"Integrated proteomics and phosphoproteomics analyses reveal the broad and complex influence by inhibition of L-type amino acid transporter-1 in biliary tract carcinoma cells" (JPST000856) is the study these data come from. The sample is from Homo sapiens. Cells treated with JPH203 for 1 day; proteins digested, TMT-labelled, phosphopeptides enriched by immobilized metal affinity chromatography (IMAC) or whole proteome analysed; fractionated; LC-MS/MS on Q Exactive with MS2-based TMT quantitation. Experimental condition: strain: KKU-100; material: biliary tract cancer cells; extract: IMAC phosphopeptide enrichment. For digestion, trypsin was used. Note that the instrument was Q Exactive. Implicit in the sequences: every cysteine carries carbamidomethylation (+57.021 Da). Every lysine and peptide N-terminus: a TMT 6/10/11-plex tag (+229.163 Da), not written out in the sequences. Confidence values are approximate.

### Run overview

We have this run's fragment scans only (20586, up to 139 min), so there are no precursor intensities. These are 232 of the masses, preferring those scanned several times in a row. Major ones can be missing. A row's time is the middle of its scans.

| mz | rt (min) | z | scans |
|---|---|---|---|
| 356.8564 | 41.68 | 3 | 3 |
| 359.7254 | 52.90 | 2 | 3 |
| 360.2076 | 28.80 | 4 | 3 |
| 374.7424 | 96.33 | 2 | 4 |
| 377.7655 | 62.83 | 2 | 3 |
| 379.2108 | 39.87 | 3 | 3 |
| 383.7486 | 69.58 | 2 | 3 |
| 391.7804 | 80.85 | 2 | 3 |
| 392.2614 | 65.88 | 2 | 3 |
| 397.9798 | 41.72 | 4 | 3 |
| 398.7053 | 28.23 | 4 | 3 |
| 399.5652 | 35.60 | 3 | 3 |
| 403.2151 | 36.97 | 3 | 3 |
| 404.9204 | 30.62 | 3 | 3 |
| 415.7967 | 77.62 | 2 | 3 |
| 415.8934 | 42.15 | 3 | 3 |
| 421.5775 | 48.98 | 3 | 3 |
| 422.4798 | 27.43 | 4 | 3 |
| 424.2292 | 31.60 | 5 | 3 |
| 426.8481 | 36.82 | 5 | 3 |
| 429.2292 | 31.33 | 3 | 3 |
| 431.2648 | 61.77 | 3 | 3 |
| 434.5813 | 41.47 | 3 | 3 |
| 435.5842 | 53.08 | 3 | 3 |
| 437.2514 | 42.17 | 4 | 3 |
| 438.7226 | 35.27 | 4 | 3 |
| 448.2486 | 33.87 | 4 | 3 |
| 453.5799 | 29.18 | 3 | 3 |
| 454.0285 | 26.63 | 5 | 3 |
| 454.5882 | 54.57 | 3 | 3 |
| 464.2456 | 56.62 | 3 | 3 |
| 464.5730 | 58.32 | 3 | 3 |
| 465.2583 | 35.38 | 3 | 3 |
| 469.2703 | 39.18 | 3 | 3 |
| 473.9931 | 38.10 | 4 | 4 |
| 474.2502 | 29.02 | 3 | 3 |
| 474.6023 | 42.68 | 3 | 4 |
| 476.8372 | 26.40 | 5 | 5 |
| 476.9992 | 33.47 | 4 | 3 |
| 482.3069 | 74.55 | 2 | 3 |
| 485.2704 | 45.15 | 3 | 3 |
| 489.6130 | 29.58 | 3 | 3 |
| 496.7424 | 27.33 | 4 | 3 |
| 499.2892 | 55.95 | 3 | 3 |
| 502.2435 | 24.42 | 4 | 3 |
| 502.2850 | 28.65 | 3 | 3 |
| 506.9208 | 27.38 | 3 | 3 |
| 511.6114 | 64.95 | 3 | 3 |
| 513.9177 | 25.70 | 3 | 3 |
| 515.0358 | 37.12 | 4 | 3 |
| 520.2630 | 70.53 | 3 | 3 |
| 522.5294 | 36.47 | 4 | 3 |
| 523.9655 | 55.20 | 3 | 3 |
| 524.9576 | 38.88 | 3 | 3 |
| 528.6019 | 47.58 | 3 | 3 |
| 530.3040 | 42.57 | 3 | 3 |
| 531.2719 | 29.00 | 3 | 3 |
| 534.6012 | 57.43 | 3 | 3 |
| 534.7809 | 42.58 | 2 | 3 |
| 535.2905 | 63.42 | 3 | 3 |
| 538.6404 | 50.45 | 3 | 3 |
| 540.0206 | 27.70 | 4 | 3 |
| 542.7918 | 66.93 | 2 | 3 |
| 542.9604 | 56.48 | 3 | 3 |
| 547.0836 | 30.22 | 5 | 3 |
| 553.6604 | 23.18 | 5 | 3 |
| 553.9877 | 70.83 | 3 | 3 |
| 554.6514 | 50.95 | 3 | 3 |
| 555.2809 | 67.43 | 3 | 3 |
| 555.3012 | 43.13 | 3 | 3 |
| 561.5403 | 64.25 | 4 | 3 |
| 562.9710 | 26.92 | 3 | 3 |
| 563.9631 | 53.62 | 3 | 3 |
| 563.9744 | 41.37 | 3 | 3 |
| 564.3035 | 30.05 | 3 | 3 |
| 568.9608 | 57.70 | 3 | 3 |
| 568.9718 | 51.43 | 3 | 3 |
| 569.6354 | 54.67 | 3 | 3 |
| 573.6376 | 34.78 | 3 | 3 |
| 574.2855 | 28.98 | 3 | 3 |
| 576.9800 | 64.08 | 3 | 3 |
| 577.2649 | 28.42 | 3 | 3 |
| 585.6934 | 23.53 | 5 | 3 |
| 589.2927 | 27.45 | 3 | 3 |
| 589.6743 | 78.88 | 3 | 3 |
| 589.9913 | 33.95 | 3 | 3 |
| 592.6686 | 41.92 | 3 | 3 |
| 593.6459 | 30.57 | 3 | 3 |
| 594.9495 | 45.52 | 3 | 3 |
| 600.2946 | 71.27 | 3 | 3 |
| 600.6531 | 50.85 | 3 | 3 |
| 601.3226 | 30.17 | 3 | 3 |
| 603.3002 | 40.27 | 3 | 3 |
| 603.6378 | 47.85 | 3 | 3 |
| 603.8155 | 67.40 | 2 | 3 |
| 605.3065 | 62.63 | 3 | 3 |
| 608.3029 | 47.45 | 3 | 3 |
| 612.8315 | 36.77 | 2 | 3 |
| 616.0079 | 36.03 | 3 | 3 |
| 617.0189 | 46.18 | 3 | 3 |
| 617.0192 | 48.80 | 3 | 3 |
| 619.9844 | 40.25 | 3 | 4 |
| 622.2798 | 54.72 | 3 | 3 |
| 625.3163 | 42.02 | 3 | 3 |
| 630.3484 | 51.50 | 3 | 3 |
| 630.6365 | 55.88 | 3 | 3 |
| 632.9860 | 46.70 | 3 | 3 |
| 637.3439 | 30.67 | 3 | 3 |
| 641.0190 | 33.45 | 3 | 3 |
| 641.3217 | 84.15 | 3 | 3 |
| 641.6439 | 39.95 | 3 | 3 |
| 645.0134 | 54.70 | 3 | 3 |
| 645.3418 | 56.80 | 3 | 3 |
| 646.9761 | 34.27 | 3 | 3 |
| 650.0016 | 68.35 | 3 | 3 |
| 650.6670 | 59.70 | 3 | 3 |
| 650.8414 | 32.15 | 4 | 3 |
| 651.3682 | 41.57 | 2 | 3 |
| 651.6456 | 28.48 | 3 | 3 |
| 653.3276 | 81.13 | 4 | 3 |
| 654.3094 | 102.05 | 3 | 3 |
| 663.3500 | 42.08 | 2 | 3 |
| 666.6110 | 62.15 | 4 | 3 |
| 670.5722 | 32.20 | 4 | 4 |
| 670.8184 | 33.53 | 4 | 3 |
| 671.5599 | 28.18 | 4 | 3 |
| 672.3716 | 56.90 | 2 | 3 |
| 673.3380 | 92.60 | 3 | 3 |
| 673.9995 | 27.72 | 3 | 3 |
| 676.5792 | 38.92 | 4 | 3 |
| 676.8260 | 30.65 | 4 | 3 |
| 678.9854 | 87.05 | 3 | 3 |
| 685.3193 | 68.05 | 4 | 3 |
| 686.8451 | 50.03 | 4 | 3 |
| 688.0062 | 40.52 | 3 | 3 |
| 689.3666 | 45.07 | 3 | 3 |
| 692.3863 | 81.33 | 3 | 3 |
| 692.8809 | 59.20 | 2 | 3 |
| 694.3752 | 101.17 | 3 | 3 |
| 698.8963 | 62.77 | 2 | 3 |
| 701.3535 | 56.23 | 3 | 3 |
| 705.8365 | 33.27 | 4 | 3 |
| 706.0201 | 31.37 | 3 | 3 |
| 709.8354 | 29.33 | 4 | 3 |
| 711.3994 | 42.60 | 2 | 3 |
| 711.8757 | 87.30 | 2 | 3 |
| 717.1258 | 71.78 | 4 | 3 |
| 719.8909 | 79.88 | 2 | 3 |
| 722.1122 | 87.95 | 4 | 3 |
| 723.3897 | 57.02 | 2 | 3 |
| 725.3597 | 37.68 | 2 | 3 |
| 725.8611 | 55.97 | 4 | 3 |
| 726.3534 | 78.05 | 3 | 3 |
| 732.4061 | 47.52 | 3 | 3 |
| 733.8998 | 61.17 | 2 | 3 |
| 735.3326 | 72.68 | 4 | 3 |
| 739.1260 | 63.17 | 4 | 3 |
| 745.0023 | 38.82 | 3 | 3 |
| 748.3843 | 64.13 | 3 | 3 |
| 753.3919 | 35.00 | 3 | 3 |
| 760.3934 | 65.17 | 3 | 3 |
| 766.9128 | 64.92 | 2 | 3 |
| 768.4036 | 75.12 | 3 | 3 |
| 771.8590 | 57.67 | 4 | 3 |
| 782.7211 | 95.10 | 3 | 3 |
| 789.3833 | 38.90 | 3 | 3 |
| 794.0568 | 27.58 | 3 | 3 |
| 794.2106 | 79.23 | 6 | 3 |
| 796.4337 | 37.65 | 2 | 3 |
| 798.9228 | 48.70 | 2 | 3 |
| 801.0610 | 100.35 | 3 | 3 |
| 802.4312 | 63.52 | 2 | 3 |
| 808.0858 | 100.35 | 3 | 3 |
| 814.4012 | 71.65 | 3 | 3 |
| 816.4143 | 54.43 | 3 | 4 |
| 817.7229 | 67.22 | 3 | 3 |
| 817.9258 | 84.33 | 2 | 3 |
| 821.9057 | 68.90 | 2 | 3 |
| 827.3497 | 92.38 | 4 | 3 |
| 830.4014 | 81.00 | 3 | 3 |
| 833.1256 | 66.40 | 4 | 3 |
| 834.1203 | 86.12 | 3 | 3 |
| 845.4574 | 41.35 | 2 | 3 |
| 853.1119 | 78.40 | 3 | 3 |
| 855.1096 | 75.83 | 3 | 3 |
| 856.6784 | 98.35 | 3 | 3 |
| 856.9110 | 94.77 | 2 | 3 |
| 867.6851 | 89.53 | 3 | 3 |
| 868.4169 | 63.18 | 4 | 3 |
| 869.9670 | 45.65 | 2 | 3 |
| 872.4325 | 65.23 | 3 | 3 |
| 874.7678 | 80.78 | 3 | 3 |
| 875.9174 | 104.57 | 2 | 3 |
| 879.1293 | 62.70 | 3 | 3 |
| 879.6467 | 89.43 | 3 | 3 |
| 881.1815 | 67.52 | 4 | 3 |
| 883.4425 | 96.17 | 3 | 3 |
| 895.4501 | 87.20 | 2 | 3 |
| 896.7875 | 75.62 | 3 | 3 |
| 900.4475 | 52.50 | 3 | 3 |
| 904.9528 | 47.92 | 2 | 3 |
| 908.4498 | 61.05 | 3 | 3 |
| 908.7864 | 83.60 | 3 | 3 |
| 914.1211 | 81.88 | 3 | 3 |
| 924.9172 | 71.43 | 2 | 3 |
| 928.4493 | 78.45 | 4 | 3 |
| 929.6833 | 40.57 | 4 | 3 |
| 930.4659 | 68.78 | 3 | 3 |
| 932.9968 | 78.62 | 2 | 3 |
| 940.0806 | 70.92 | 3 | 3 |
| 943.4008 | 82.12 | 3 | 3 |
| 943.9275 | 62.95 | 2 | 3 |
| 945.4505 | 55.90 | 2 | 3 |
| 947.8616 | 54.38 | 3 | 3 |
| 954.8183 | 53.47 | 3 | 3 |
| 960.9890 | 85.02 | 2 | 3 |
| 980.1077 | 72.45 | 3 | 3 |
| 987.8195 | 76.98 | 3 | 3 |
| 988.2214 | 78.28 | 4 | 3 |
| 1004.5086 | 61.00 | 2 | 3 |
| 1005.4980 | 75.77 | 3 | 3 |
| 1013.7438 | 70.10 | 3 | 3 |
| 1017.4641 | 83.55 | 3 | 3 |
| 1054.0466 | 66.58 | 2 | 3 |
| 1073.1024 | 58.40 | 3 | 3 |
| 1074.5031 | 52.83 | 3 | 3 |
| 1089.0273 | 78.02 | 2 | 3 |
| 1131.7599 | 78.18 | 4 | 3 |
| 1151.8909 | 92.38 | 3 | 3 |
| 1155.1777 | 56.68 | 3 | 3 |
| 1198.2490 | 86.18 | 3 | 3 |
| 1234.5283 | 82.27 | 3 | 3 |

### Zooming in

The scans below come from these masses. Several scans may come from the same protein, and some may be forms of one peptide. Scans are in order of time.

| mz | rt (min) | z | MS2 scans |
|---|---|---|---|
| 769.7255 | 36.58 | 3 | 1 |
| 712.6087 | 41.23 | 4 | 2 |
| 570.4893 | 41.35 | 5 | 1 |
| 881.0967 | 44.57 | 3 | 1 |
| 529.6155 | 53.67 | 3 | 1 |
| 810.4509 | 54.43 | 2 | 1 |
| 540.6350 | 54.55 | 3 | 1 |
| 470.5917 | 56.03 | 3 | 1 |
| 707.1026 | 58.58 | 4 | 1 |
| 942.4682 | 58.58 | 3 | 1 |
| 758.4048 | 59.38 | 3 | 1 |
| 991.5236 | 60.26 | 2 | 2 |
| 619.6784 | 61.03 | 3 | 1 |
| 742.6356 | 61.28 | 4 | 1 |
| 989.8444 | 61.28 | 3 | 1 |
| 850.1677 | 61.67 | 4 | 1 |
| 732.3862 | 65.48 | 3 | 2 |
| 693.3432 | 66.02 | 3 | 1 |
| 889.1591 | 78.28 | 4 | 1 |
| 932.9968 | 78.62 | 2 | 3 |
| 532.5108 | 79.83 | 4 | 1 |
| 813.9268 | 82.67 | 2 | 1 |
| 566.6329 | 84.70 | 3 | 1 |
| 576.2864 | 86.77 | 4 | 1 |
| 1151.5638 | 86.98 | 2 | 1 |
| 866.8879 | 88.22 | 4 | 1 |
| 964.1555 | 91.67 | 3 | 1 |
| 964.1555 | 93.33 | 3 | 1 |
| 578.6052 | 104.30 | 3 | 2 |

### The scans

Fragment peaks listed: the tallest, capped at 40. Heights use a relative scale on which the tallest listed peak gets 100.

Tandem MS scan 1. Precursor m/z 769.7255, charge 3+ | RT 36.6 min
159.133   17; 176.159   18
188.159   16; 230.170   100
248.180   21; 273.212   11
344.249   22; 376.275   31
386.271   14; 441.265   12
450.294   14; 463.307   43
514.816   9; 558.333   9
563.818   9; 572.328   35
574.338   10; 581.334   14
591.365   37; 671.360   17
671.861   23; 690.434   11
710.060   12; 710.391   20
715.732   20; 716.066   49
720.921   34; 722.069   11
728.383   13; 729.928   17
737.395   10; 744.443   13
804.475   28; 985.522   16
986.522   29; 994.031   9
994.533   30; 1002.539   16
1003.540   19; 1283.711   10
Ions assigned:
ion	m/z
y1 +K	376.28
y2 +S	463.31
y3 +Q	591.37
y4 +V	690.43
y5 +N	804.48
b1 +R	386.27
y3-NH3	574.34
y7-CH4SO	1002.54
b4-H3PO4²⁺	450.29
b5-H3PO4²⁺	514.82
b6-H3PO4²⁺	572.33
cleaved tag	230.17
y7-CH4SO+i	1003.54
Best match: RSKS[Phospho]EDM[Oxidation]DNVQSK (medium); alternatively RS[Phospho]KSEDM[Oxidation]DNVQSK (very low)
Too few site-determining ions to place the modification firmly.

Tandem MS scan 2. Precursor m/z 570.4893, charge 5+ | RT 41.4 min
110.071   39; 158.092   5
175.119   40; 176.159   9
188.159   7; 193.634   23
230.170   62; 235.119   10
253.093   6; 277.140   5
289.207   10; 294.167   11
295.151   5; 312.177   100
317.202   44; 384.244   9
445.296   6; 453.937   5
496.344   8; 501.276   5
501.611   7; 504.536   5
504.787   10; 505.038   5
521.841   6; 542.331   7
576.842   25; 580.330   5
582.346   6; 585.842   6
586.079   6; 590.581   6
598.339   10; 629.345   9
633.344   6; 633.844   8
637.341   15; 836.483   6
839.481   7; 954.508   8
Ions assigned:
ion	m/z
y1 +R	175.12
y2 +H	312.18
y5 +PLD	637.34
b1 +S	317.20
b4 +PPS	598.34
b6²⁺ +QK	542.33
y1-NH3	158.09
y2-H2O	294.17
y2-NH3	295.15
y9-H3PO4²⁺	633.34
b4-H2O	580.33
b7-H3PO4²⁺	576.84
a1	289.21
int. PH	235.12
int. HD	253.09
int. SK	445.30
imm H	110.07
cleaved tag	230.17
y9-H3PO4²⁺+i	633.84
Best match: SPPSQKS[Phospho]PHDSKS[Phospho]PLDHR picked at isotope +1 (medium); alternatively SPPSQKS[Phospho]PHDS[Phospho]KSPLDHR picked at isotope +1 (very low)
Too few site-determining ions to place the modification firmly.

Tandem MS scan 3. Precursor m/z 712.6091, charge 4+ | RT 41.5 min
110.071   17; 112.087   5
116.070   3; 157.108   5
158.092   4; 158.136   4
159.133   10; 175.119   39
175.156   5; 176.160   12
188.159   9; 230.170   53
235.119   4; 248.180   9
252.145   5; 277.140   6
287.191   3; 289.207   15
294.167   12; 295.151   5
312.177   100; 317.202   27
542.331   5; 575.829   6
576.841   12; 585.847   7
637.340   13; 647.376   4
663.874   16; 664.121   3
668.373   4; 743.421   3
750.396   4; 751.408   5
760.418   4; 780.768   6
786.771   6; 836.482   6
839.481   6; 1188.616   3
Ions assigned:
ion	m/z
y1 +R	175.12
y2 +H	312.18
y5 +PLD	637.34
b1 +S	317.20
b6²⁺	542.33
y1-H2O	157.11
y1-NH3	158.09
y2-H2O	294.17
y2-NH3	295.15
y8-H3PO4²⁺	575.83
y11-H3PO4²⁺	750.40
b7-H3PO4²⁺	576.84
b10-H3PO4²⁺	751.41
a1	289.21
int. PH	235.12
imm H	110.07
imm R-NH3	112.09
cleaved tag	230.17
Best match: SPPSQKS[Phospho]PHDSKS[Phospho]PLDHR (medium); alternatively SPPSQKS[Phospho]PHDS[Phospho]KSPLDHR (very low)
Too few site-determining ions to place the modification firmly.

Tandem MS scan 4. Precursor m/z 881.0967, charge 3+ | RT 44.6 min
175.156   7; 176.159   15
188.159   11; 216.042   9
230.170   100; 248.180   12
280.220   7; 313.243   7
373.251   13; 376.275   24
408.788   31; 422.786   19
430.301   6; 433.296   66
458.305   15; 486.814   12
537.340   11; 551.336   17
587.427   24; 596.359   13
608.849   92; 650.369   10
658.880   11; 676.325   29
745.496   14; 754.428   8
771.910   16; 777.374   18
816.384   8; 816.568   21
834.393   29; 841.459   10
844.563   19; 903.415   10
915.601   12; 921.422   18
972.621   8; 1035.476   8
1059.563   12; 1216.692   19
Ions assigned:
ion	m/z
y1 +K	376.28
y2 +G	433.30
y3 +Y[Phospho]	676.33
y4 +T	777.37
y5 +G	834.39
y6 +S	921.42
y7 +N	1035.48
b1 +K	587.43
b3 +TG	745.50
b3²⁺	373.25
b4 +V	844.56
b4²⁺	422.79
b5 +A	915.60
b5²⁺	458.31
b6 +G	972.62
b6²⁺	486.81
b7²⁺ +E	551.34
b8 +D	1216.69
b8²⁺	608.85
y5-H2O	816.38
y6-H2O	903.42
a4	816.57
imm Y(ph)	216.04
cleaved tag	230.17
Best match: KTGVAGEDM[Oxidation]QDNSGTY[Phospho]GK (high)

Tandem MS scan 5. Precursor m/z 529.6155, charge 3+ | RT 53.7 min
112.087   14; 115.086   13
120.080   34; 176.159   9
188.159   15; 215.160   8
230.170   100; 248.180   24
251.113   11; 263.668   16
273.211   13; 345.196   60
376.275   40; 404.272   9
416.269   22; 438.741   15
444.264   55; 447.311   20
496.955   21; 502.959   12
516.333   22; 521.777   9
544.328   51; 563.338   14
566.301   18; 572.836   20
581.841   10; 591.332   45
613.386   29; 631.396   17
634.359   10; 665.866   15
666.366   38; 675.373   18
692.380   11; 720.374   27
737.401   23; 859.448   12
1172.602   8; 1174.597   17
Ions assigned:
ion	m/z
y1 +K	376.28
y2 +A	447.31
b1 +D	345.20
b2 +V	444.26
b3 +F	591.33
b4 +E	720.37
b5²⁺ +R	438.74
y3-H3PO4	516.33
y4-H3PO4	613.39
y8-H3PO4²⁺	572.84
b5-NH3	859.45
b7-H3PO4²⁺	521.78
a2	416.27
a3	563.34
a4	692.38
precursor-H3PO4³⁺	496.96
imm R-NH3	112.09
imm F	120.08
cleaved tag	230.17
Best match: DVFERPS[Phospho]AK (high)

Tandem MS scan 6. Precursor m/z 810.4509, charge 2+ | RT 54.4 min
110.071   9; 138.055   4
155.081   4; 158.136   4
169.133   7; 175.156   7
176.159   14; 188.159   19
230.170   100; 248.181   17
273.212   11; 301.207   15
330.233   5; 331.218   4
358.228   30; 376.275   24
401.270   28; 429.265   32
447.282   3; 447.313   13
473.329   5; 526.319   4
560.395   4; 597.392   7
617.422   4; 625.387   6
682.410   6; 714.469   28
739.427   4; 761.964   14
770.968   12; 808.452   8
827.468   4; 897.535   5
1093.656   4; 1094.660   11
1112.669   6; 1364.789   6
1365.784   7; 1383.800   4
Ions assigned:
ion	m/z
y1 +K	376.28
y2 +A	447.31
y3 +L	560.40
y4 +G	617.42
y5 +P	714.47
b1 +A	301.21
b2 +G	358.23
b3 +A	429.27
b4 +P	526.32
b5 +V	625.39
b6 +G	682.41
b7 +G	739.43
y8-H3PO4	897.54
y10-H3PO4	1093.66
b8-H3PO4	808.45
a1	273.21
a2	330.23
a3	401.27
a5	597.39
int. PG	155.08
cleaved tag	230.17
Best match: AGAPVGGS[Phospho]PGLAK (high)

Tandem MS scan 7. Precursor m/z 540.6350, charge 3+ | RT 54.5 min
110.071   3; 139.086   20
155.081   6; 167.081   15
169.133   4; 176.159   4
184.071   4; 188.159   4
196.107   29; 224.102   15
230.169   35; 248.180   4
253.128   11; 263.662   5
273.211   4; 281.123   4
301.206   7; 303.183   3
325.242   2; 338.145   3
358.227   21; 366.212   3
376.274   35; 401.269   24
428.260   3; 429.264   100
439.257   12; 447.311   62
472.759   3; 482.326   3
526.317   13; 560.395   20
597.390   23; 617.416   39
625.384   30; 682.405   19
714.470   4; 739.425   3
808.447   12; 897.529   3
The same neutral mass as scan 6, in a different charge state and at about the same time. Recurring here: scan 6's b5, b6, b7, y1, y2, y3, y4 and y5.
Ions assigned:
ion	m/z
y1 +K	376.27
y2 +A	447.31
y3 +L	560.40
y4 +G	617.42
y5 +P	714.47
b1 +A	301.21
b2 +G	358.23
b3 +A	429.26
b4 +P	526.32
b5 +V	625.38
b6 +G	682.41
b7 +G	739.43
y8-H3PO4	897.53
b8-H3PO4	808.45
a1	273.21
a3	401.27
a5	597.39
int. PG	155.08
cleaved tag	230.17
Best match: AGAPVGGS[Phospho]PGLAK (high)

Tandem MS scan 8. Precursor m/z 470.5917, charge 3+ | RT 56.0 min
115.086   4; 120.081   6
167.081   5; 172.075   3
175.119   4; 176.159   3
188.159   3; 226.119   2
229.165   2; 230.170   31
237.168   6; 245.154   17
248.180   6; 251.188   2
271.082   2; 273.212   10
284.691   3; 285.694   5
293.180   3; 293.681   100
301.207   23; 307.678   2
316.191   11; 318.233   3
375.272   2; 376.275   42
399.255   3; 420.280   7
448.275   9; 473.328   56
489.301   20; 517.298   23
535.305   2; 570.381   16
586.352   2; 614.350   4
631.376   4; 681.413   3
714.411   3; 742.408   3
Ions assigned:
ion	m/z
y1 +K	376.28
y2 +P	473.33
y2²⁺	237.17
y3 +P	570.38
y3²⁺	285.69
b1 +A	301.21
b2 +F	448.28
y4-NH3	681.41
b3-H3PO4	517.30
b4-H3PO4	614.35
b5-H3PO4	742.41
a1	273.21
a2	420.28
int. PQ	226.12
imm F	120.08
cleaved tag	230.17
Best match: AFS[Phospho]PQPPK (high)

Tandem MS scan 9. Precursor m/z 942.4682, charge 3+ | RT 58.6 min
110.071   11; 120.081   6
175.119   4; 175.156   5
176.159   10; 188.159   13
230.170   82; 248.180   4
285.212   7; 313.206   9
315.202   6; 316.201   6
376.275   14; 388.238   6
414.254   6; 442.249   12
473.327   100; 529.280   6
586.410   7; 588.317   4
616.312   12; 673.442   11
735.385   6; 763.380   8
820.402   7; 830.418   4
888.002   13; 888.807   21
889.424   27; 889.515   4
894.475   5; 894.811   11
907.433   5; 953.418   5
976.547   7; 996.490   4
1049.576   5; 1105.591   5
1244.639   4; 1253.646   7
Ions assigned:
ion	m/z
y1 +K	376.28
y2 +P	473.33
y3 +L	586.41
y4 +S	673.44
y6 +SE	889.52
y7 +S	976.55
y8 +E	1105.59
y12²⁺	888.00
b2-CH4SO	442.25
b3-CH4SO	529.28
b4-CH4SO	616.31
b5-CH4SO	763.38
b6-CH4SO	820.40
b7-H3PO4	953.42
imm F	120.08
cleaved tag	230.17
Best match: M[Oxidation]ESSFGS[Phospho]PSKQESSESLPK (low); alternatively M[Oxidation]ES[Phospho]SFGSPSKQESSESLPK (very low); alternatively M[Oxidation]ESS[Phospho]FGSPSKQESSESLPK (very low)
Too few site-determining ions to place the modification firmly.

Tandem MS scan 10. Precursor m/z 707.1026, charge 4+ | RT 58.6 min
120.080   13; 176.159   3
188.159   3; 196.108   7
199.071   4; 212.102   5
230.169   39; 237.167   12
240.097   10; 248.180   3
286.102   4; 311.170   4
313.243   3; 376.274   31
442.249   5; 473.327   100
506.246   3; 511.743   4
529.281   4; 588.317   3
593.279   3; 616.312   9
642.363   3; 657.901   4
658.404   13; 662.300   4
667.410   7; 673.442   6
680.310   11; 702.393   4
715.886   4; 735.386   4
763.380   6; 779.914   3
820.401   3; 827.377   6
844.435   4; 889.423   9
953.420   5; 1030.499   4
Ions assigned:
ion	m/z
y1 +K	376.27
y2 +P	473.33
y2²⁺	237.17
y4 +SL	673.44
b2 +M[Oxidation]E	506.25
b3 +S	593.28
b4 +S	680.31
b5 +F	827.38
b2-CH4SO	442.25
b3-CH4SO	529.28
b4-CH4SO	616.31
b4-H2O	662.30
b5-CH4SO	763.38
b6-CH4SO	820.40
b7-H3PO4	953.42
int. SKQE	702.39
imm F	120.08
cleaved tag	230.17
Best match: M[Oxidation]ESSFGS[Phospho]PSKQESSESLPK (medium); alternatively M[Oxidation]ESSFGSPSKQES[Phospho]SESLPK (very low); alternatively M[Oxidation]ESSFGSPSKQESS[Phospho]ESLPK (very low); alternatively M[Oxidation]ESSFGSPS[Phospho]KQESSESLPK (very low)
Too few site-determining ions to place the modification firmly.

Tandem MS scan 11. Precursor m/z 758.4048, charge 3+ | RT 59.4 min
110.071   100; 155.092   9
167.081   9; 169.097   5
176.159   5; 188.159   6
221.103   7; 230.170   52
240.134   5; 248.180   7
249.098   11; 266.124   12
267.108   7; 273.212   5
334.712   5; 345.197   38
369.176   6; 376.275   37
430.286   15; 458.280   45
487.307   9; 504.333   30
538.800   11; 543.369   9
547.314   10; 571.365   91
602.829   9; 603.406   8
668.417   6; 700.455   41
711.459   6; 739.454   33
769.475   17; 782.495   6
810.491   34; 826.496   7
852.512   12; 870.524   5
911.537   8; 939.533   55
Ions assigned:
ion	m/z
y1 +K	376.28
y2 +Q	504.33
y3 +V	603.41
y4 +P	700.46
b1 +D	345.20
b2 +I	458.28
b3 +L	571.37
b4 +P	668.42
b5 +A	739.45
b6 +A	810.49
b7 +E	939.53
b8²⁺ +H	538.80
b9²⁺ +Q	602.83
y2-NH3	487.31
y5-H3PO4	769.48
y6-H3PO4	870.52
a2	430.29
a3	543.37
a5	711.46
a6	782.50
a7	911.54
int. PA	169.10
int. PAA	240.13
int. EH-H2O	249.10
int. HQ	266.12
int. EH	267.11
int. PAAE	369.18
imm H	110.07
cleaved tag	230.17
Best match: DILPAAEHQTTS[Phospho]PVQK (fairly high)

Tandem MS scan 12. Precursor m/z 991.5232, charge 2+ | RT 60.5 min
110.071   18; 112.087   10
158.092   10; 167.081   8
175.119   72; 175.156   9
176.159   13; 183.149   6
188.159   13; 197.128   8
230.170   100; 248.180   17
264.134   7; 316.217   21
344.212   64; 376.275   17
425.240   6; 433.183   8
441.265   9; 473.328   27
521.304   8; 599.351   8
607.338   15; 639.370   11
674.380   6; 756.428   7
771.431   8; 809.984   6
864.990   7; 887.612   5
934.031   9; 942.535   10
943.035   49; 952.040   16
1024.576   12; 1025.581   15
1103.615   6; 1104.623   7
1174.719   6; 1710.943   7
Ions assigned:
ion	m/z
y1 +R	175.12
y5	599.35
y9	1024.58
y11²⁺ +PR	639.37
b1 +N	344.21
b2 +P	441.27
y1-NH3	158.09
b4-H3PO4	607.34
a1	316.22
precursor-H3PO4²⁺	942.54
int. PVLD	425.24
imm R-NH3	112.09
cleaved tag	230.17
y9+i	1025.58
Best match: NPPS[Phospho]PRPSQLPVLDR (fairly high)

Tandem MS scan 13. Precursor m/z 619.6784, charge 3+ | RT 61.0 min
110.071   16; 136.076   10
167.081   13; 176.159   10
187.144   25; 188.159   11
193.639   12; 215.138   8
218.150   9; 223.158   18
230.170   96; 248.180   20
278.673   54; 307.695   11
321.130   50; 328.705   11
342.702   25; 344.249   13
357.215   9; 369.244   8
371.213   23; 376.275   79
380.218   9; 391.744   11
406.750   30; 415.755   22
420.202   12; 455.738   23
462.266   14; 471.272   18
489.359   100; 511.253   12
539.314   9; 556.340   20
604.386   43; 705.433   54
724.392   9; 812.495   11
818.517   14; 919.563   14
Ions assigned:
ion	m/z
y1 +K	376.28
y2 +L	489.36
y3 +D	604.39
y4 +T	705.43
y5 +L	818.52
y6 +T	919.56
b1²⁺ +R	193.64
b5²⁺	420.20
b3-H3PO4	556.34
b3-H3PO4²⁺	278.67
b4-H3PO4²⁺	342.70
b5-H3PO4²⁺	371.21
b7-H3PO4²⁺	471.27
b7-H2O²⁺	511.25
int. TL-CO	187.14
int. TL	215.14
cleaved tag	230.17
Best match: RST[Phospho]QGVTLTDLK (medium); alternatively RS[Phospho]TQGVTLTDLK (very low)
Too few site-determining ions to place the modification firmly.

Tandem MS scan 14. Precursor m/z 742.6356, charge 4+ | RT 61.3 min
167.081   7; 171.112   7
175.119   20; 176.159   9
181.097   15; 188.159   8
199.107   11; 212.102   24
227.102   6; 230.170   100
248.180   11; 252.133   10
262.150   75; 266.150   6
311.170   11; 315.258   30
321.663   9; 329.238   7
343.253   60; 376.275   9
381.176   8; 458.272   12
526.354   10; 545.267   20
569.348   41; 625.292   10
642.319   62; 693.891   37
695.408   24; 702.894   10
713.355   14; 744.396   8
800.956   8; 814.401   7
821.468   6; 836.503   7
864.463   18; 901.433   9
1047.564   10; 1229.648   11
Ions assigned:
ion	m/z
y1 +R	175.12
y2 +S	262.15
y5 +PAD	545.27
y6 +P	642.32
y6²⁺	321.66
y7 +A	713.36
y8 +T	814.40
y9 +S	901.43
b1 +I	343.25
b3 +PE	569.35
b9²⁺	744.40
y6-NH3	625.29
b6-H3PO4	864.46
b9-H3PO4²⁺	695.41
b11-H3PO4²⁺	800.96
a1	315.26
int. PT-CO	171.11
int. PT-H2O	181.10
int. PT	199.11
int. PN	212.10
int. PE	227.10
int. APP	266.15
int. PNV	311.17
int. PPAD	381.18
int. PAK	526.35
cleaved tag	230.17
Best match: IPEPES[Phospho]PAKPNVPTASTAPPADSR (high)

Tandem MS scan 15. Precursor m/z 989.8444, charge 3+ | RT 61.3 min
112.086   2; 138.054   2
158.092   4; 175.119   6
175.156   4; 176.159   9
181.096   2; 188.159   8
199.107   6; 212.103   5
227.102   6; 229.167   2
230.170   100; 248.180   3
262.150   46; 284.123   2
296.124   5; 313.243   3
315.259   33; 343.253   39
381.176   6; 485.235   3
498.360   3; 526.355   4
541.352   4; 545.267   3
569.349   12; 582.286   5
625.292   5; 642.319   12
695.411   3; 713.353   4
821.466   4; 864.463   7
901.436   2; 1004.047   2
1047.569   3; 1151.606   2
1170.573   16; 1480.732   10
The same neutral mass as scan 14, in a different charge state and at about the same time. Recurring here: that scan's b1, b3, y1, y2, y5, y6, y7 and y9.
Ions assigned:
ion	m/z
y1 +R	175.12
y2 +S	262.15
y5 +PAD	545.27
y6 +P	642.32
y7 +A	713.35
y9 +ST	901.44
y12 +PTA	1170.57
y15 +PNV	1480.73
b1 +I	343.25
b3 +PE	569.35
y1-NH3	158.09
y6-NH3	625.29
b6-H3PO4	864.46
b9-H3PO4²⁺	695.41
a1	315.26
a3	541.35
int. PT-H2O	181.10
int. PT	199.11
int. PN	212.10
int. PE	227.10
int. PAD	284.12
int. PPAD	381.18
int. PAK	526.36
imm R-NH3	112.09
cleaved tag	230.17
Best match: IPEPES[Phospho]PAKPNVPTASTAPPADSR (fairly high)

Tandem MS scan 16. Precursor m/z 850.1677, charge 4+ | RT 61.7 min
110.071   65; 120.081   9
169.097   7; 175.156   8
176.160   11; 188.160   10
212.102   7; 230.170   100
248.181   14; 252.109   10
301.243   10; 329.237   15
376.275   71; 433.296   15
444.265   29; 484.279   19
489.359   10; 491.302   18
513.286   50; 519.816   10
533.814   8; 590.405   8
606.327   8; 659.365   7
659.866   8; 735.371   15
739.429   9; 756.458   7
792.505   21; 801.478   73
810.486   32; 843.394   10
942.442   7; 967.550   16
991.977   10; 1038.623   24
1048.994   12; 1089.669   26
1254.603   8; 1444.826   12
Ions assigned:
ion	m/z
y1 +K	376.28
y2 +D	491.30
y3 +D	606.33
y4 +E	735.37
y9	1254.60
y15²⁺	942.44
y16²⁺ +V	991.98
y17²⁺ +N	1048.99
b5-H3PO4	756.46
b7-H3PO4	967.55
b7-H3PO4²⁺	484.28
b8-H3PO4²⁺	533.81
b10-H3PO4²⁺	659.37
imm H	110.07
imm F	120.08
cleaved tag	230.17
b10-H3PO4²⁺+i	659.87
Best match: RSLST[Phospho]PNVHNVSSSRPDLSGFDEDDK (low); alternatively RS[Phospho]LSTPNVHNVSSSRPDLSGFDEDDK (very low); alternatively RSLS[Phospho]TPNVHNVSSSRPDLSGFDEDDK (very low)
Too few site-determining ions to place the modification firmly.

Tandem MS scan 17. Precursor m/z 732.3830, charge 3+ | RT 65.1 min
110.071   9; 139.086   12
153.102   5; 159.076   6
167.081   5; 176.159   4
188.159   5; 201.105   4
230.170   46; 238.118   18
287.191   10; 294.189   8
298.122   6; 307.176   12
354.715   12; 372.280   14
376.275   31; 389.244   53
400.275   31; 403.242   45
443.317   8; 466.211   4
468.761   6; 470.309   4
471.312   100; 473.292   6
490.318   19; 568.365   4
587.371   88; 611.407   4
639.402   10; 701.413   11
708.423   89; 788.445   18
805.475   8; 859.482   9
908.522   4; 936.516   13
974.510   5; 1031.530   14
Ions assigned: no ion series assigned
Best match: no confident match

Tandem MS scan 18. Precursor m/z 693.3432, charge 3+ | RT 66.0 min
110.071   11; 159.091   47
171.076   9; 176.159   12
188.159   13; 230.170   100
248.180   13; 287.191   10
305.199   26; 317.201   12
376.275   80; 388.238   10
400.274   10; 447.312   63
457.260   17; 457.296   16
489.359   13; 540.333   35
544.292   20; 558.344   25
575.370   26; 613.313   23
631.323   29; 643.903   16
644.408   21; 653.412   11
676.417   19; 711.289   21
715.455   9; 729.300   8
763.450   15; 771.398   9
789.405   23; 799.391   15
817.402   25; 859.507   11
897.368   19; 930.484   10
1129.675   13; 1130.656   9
Ions assigned:
ion	m/z
y1 +K	376.28
y2 +A	447.31
y3 +Q	575.37
y4 +T	676.42
y5 +S	763.45
b1 +S	317.20
b2 +A	388.24
b5 +S[Phospho]SS	729.30
y3-NH3	558.34
b3-H3PO4	457.26
b4-H3PO4	544.29
b5-H3PO4	631.32
b5-H2O	711.29
b6-H3PO4	817.40
b6-H2O	897.37
b7-H3PO4	930.48
imm W	159.09
cleaved tag	230.17
Best match: SAS[Phospho]SSWLEGTSTQAK (fairly high); alternatively SASS[Phospho]SWLEGTSTQAK (very low)
Too few site-determining ions to place the modification firmly.

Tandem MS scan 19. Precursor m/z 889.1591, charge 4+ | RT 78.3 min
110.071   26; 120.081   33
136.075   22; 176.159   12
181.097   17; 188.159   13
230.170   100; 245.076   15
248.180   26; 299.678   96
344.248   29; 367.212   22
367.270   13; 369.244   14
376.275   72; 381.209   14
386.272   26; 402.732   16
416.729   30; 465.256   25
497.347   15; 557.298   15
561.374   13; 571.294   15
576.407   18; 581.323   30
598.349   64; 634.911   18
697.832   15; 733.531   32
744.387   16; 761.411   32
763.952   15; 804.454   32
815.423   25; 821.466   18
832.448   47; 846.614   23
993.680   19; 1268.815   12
Ions assigned:
ion	m/z
y1 +K	376.28
y2 +K	733.53
y2²⁺	367.27
y3 +I	846.61
y4 +F	993.68
y4²⁺	497.35
y5²⁺ +Q	561.37
y6 +F	1268.82
y6²⁺	634.91
y8²⁺ +EE	763.95
y9²⁺ +D	821.47
b1 +R	386.27
b3 +PD	598.35
b3²⁺	299.68
b4 +Y	761.41
b4²⁺	381.21
b5 +A	832.45
b5²⁺	416.73
b6²⁺ +P	465.26
b3-NH3	581.32
b4-NH3	744.39
b5-NH3	815.42
a5	804.45
int. DE	245.08
imm F	120.08
imm Y	136.08
cleaved tag	230.17
Best match: RPDYAPM[Oxidation]ES[Phospho]S[Phospho]DEEDEEFQFIKK (high)

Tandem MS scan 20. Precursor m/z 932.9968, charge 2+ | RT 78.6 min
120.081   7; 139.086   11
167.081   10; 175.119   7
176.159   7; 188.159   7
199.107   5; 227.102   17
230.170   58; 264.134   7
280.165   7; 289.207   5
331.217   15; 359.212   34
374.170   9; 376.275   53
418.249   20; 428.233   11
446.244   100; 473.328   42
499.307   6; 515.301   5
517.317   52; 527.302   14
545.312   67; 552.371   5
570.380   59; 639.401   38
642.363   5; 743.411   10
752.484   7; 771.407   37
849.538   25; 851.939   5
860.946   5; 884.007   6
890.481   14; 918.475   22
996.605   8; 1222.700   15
Ions assigned:
ion	m/z
y1 +K	376.28
y2 +P	473.33
y3 +P	570.38
b1 +E	359.21
b2 +S	446.24
b3 +V	545.31
b4 +P	642.36
b5 +E	771.41
b6 +F	918.48
y3-H2O	552.37
y4-H3PO4	639.40
y5-H3PO4	752.48
y6-H3PO4	849.54
y7-H3PO4	996.61
y9-H3PO4	1222.70
b2-H2O	428.23
b3-H2O	527.30
a1	331.22
a2	418.25
a3	517.32
a5	743.41
a6	890.48
precursor-H3PO4²⁺	884.01
int. PE-CO	199.11
int. PE	227.10
int. PEF	374.17
imm F	120.08
cleaved tag	230.17
Best match: ESVPEFPLS[Phospho]PPK (high)

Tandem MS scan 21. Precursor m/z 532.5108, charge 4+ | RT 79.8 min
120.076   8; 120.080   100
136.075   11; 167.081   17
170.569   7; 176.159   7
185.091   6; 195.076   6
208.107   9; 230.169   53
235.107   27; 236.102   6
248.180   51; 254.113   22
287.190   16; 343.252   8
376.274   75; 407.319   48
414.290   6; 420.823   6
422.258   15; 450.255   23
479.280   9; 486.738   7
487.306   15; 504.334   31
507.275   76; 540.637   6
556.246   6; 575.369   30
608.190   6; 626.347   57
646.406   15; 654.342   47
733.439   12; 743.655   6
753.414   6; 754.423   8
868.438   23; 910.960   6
Ions assigned:
ion	m/z
y1 +K	376.27
y2 +Q	504.33
y3 +A	575.37
y4 +A	646.41
y5 +S	733.44
b1 +G	287.19
b2 +Y	450.26
b3 +G	507.28
b4 +F	654.34
b5 +V	753.41
b6 +D	868.44
y2-NH3	487.31
a2	422.26
a3	479.28
a4	626.35
int. PS-H2O	167.08
int. PS	185.09
imm F	120.08
imm Y	136.08
cleaved tag	230.17
Best match: GYGFVDFDS[Phospho]PSAAQK (fairly high)

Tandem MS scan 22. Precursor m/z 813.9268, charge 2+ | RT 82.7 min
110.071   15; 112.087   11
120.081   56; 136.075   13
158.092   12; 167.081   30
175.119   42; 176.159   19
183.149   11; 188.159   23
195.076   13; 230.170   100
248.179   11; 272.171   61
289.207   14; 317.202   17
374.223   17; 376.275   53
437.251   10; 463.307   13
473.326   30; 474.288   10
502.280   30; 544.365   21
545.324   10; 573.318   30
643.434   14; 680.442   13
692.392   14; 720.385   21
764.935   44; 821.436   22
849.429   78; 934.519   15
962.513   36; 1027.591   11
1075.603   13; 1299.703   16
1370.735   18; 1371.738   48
Ions assigned:
ion	m/z
y1 +R	175.12
y2 +P	272.17
b1 +S	317.20
b2 +G	374.22
b3 +Q	502.28
b4 +A	573.32
b5 +F	720.39
b6 +E	849.43
b7 +L	962.51
b8 +I	1075.60
y1-NH3	158.09
y6-H3PO4	680.44
y9-H3PO4	1027.59
a1	289.21
a3	474.29
a4	545.32
a5	692.39
a6	821.44
a7	934.52
precursor-H3PO4²⁺	764.94
imm R-NH3	112.09
imm F	120.08
cleaved tag	230.17
Best match: SGQAFELILS[Phospho]PR (high)

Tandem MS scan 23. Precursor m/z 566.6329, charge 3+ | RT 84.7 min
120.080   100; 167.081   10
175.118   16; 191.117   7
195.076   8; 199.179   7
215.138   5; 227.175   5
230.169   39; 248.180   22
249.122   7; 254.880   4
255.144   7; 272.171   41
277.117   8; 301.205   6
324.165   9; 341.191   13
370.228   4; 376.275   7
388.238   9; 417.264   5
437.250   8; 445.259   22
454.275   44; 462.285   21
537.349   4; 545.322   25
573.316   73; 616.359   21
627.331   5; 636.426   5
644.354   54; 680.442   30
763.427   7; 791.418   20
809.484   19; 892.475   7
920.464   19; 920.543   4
Compared with scan 22, the neutral mass is about 71.04 Da heavier. The peaks in common include scan 22's y1 and y2. Moved by the same mass: that scan's b1 to 388.24 (b2 here), b2 to 445.26 (b3 here), b3 to 573.32 (b4 here), b4 to 644.35 (b5 here), b5 to 791.42 (b6 here).
Ions assigned:
ion	m/z
y1 +R	175.12
y2 +P	272.17
b1 +A	301.21
b2 +S	388.24
b3 +G	445.26
b4 +Q	573.32
b5 +A	644.35
b6 +F	791.42
b7 +E	920.46
y2-NH3	255.14
y3-H3PO4	341.19
y4-H3PO4	454.28
y5-H2O²⁺	324.17
y6-H3PO4	680.44
y7-H3PO4	809.48
b2-H2O	370.23
a3	417.26
a4	545.32
a5	616.36
a6	763.43
int. LI-CO	199.18
int. LI	227.18
int. FE-CO	249.12
int. FE	277.12
imm F	120.08
cleaved tag	230.17
Best match: ASGQAFELILS[Phospho]PR (high)

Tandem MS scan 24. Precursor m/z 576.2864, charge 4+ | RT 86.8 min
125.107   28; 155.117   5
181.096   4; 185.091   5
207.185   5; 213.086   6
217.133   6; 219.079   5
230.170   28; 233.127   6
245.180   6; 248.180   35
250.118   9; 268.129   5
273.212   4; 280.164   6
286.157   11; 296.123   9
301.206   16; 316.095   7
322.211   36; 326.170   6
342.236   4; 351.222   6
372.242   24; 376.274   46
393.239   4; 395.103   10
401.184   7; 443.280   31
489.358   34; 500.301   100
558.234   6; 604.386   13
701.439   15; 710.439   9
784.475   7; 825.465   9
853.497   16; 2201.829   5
Ions assigned:
ion	m/z
y1 +K	376.27
y2 +I	489.36
y2²⁺	245.18
y3 +D	604.39
y4 +P	701.44
y4²⁺	351.22
b1 +A	301.21
b2 +A	372.24
b3 +A	443.28
b4 +G	500.30
b6 +PL	710.44
b7 +D	825.47
y5-H3PO4	784.48
a1	273.21
int. PS	185.09
int. PD	213.09
int. PLD	326.17
cleaved tag	230.17
Best match: AAAGPLDMS[Phospho]LPST[Phospho]PDIK (low); alternatively AAAGPLDMSLPS[Phospho]T[Phospho]PDIK (low)
Too few site-determining ions to place the modification firmly.

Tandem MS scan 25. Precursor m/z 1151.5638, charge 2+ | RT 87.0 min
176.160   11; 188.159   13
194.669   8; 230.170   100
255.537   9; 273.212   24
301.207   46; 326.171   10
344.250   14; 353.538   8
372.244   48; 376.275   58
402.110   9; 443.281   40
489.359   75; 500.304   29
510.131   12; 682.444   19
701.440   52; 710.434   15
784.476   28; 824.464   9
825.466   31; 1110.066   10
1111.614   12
Ions assigned:
ion	m/z
y1 +K	376.28
y2 +I	489.36
y4 +PD	701.44
b1 +A	301.21
b2 +A	372.24
b3 +A	443.28
b4 +G	500.30
b6 +PL	710.43
b7 +D	825.47
y5-H3PO4	784.48
a1	273.21
a2	344.25
a6	682.44
int. PLD	326.17
cleaved tag	230.17
Best match: AAAGPLDMS[Phospho]LPST[Phospho]PDIK (low); alternatively AAAGPLDMSLPS[Phospho]T[Phospho]PDIK (low)
Too few site-determining ions to place the modification firmly.

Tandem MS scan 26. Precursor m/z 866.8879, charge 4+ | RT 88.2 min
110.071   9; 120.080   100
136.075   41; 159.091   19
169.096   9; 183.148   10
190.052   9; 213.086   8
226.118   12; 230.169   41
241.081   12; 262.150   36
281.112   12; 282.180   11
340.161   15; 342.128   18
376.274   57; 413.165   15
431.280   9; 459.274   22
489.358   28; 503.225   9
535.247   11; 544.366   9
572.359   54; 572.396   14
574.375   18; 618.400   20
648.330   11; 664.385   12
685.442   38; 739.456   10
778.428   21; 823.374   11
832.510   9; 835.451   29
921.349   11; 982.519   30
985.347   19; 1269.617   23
Ions assigned:
ion	m/z
y2 +SR	262.15
y5 +ASD	535.25
y6 +L	648.33
y12	1269.62
b3 +ASA	459.27
b4 +L	572.36
b5 +L	685.44
b6 +F	832.51
a3	431.28
a4	544.37
int. IPA	282.18
imm H	110.07
imm F	120.08
imm W	159.09
cleaved tag	230.17
Best match: ASALLFS[Phospho]S[Phospho]DEEDQWNIPASQTHLASDSR (fairly high)

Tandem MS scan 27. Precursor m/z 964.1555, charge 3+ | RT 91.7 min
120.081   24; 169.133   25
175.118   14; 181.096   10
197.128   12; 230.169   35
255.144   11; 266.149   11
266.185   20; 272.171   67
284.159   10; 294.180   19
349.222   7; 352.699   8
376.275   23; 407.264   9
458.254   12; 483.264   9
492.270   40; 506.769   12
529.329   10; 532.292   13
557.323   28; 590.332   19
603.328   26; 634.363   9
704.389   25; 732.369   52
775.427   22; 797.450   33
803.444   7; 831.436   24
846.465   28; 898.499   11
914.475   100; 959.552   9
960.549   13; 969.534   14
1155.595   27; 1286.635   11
Ions assigned:
ion	m/z
y1 +R	175.12
y2 +P	272.17
y7	797.45
y8 +T	898.50
y9 +A	969.53
y11 +GE	1155.60
y12 +M	1286.64
b3 +TNS	532.29
b4 +A	603.33
b5 +E	732.37
b6 +V	831.44
y2-NH3	255.14
b7-H3PO4	914.48
a6	803.44
int. PV-CO	169.13
int. PV	197.13
int. PVS-H2O	266.15
int. PVS	284.16
int. PPV	294.18
int. PPVL	407.26
cleaved tag	230.17
Best match: TNSAEVT[Phospho]PPVLSVMGEATPVSIEPR (fairly high)

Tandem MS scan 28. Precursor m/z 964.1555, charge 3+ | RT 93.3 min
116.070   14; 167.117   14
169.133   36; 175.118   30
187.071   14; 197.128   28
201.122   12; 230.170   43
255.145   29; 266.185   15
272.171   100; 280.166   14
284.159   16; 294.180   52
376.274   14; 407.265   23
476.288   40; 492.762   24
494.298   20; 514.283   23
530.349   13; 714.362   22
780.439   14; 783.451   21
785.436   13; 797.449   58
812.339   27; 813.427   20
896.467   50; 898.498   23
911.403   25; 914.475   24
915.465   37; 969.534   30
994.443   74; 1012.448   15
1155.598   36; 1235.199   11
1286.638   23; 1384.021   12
The same precursor as scan 27, but 2 min later. A modification may sit on another residue here, which would move the fragments between the two sites. The peaks in common include scan 27's y1, y2, y7, y8, y9, y11 and y12.
Ions assigned:
ion	m/z
y1 +R	175.12
y2 +P	272.17
y7	797.45
y8 +T	898.50
y9 +A	969.53
y11 +GE	1155.60
y12 +M	1286.64
b5	812.34
b6 +V	911.40
b7 +T	1012.45
y2-NH3	255.15
b3-H3PO4	514.28
b5-H3PO4	714.36
b6-H3PO4	813.43
b7-H3PO4	914.48
b7-H2O	994.44
int. PV-CO	169.13
int. GE	187.07
int. PV	197.13
int. VT	201.12
int. PVS	284.16
int. PPV	294.18
int. PPVL	407.27
int. PPVLS	494.30
cleaved tag	230.17
Best match: TNS[Phospho]AEVTPPVLSVMGEATPVSIEPR (medium); alternatively T[Phospho]NSAEVTPPVLSVMGEATPVSIEPR (very low)
Too few site-determining ions to place the modification firmly.

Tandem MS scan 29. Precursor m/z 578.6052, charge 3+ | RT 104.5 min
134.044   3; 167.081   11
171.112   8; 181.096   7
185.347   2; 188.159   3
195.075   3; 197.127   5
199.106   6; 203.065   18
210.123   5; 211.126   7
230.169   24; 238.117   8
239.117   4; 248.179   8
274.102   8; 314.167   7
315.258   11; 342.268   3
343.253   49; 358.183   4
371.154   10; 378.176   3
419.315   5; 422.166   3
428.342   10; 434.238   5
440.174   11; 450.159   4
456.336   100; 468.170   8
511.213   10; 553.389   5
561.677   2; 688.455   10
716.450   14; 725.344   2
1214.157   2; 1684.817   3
Ions assigned:
ion	m/z
y1 +D	134.04
b1 +L	343.25
b2 +L	456.34
b3 +P	553.39
b4 +Y	716.45
y2-H3PO4	203.07
y3-H3PO4	274.10
y4-H3PO4	371.15
a1	315.26
a2	428.34
a4	688.46
int. PT-CO	171.11
int. PT-H2O	181.10
int. PT	199.11
cleaved tag	230.17
Best match: LLPYPTLAS[Phospho]PAS[Phospho]D (medium); alternatively LLPYPT[Phospho]LAS[Phospho]PASD (very low); alternatively LLPYPT[Phospho]LASPAS[Phospho]D (very low)
Too few site-determining ions to place the modification firmly.

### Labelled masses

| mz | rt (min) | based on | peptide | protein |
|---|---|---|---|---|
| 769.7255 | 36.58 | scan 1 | RSKS[Phospho]EDM[Oxidation]DNVQSK (site uncertain) | ATF7IP |
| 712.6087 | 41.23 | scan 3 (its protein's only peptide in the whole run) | SPPSQKS[Phospho]PHDSKS[Phospho]PLDHR (site uncertain) | CHD2 (rests on one peptide) |
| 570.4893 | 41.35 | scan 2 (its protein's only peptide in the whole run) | SPPSQKS[Phospho]PHDSKS[Phospho]PLDHR picked at isotope +1 (site uncertain) | CHD2 (rests on one peptide) |
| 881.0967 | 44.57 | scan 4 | KTGVAGEDM[Oxidation]QDNSGTY[Phospho]GK | PRKCD |
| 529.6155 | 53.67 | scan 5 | DVFERPS[Phospho]AK | MFAP1 |
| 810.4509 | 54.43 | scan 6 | AGAPVGGS[Phospho]PGLAK | SRCAP |
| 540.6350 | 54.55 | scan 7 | AGAPVGGS[Phospho]PGLAK | SRCAP |
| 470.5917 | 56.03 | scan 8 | AFS[Phospho]PQPPK | KIF13A |
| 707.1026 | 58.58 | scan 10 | M[Oxidation]ESSFGS[Phospho]PSKQESSESLPK (site uncertain) | ATF7IP |
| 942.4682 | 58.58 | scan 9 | M[Oxidation]ESSFGS[Phospho]PSKQESSESLPK (site uncertain) | ATF7IP |
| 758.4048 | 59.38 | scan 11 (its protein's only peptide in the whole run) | DILPAAEHQTTS[Phospho]PVQK | ZNF551 (rests on one peptide) |
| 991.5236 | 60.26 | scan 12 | NPPS[Phospho]PRPSQLPVLDR | SRCAP |
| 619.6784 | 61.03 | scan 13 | RST[Phospho]QGVTLTDLK (site uncertain) | PPP1R12C |
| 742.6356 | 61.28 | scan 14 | IPEPES[Phospho]PAKPNVPTASTAPPADSR | PPP1R12C |
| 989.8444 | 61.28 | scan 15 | IPEPES[Phospho]PAKPNVPTASTAPPADSR | PPP1R12C |
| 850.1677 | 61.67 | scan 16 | RSLST[Phospho]PNVHNVSSSRPDLSGFDEDDK (site uncertain) | KIF13A |
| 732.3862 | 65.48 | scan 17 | not assigned | - |
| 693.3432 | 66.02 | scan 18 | SAS[Phospho]SSWLEGTSTQAK (site uncertain) | PPP1R12C |
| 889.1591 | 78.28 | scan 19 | RPDYAPM[Oxidation]ES[Phospho]S[Phospho]DEEDEEFQFIKK | MFAP1 |
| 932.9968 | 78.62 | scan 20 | ESVPEFPLS[Phospho]PPK | STMN1 |
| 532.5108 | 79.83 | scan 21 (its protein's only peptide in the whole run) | GYGFVDFDS[Phospho]PSAAQK | RBMS2 (rests on one peptide) |
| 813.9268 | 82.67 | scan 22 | SGQAFELILS[Phospho]PR | STMN1 |
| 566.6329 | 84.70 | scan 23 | ASGQAFELILS[Phospho]PR | STMN1 |
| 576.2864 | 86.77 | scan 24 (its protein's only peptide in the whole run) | AAAGPLDMS[Phospho]LPST[Phospho]PDIK (site uncertain) | ATF7 (rests on one peptide) |
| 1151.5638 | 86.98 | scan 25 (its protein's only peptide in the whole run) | AAAGPLDMS[Phospho]LPST[Phospho]PDIK (site uncertain) | ATF7 (rests on one peptide) |
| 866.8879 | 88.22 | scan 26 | ASALLFS[Phospho]S[Phospho]DEEDQWNIPASQTHLASDSR | WASHC2A (or a close relative) |
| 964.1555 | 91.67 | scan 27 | TNSAEVT[Phospho]PPVLSVMGEATPVSIEPR | MIDEAS |
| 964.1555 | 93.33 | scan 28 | TNS[Phospho]AEVTPPVLSVMGEATPVSIEPR (site uncertain) | MIDEAS |
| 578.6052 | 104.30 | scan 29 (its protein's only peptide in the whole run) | LLPYPTLAS[Phospho]PAS[Phospho]D (site uncertain) | TFPT (rests on one peptide) |

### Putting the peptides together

- Scans 1, 9 and 10: 2 peptides of Activating transcription factor 7-interacting protein 1 (ATF7IP, Q6VMQ6). These scans cover residues 471-489 and 556-568 of its 1270 residues.
- Scans 5 and 19: 2 peptides of Microfibrillar-associated protein 1 (MFAP1, P55081). These scans cover residues 44-65 and 426-434 of its 439 residues.
- Scans 6, 7 and 12: 2 peptides of Helicase SRCAP (SRCAP, Q6ZRS2). These scans cover residues 3013-3027 and 3141-3153 of its 3230 residues.
- Scans 8 and 16: 2 peptides of Kinesin-like protein KIF13A (KIF13A, Q9H1H9). These scans cover residues 1381-1406 and 1458-1465 of its 1805 residues.
- Scans 13, 14, 15 and 18: 3 peptides of Protein phosphatase 1 regulatory subunit 12C (PPP1R12C, Q9BZL4). These scans cover residues 450-464, 504-527 and 558-569 of its 782 residues.
- Scans 20, 22 and 23: 3 peptides of Stathmin (STMN1, P16949). These scans cover residues 15-27 and 30-41 of its 149 residues.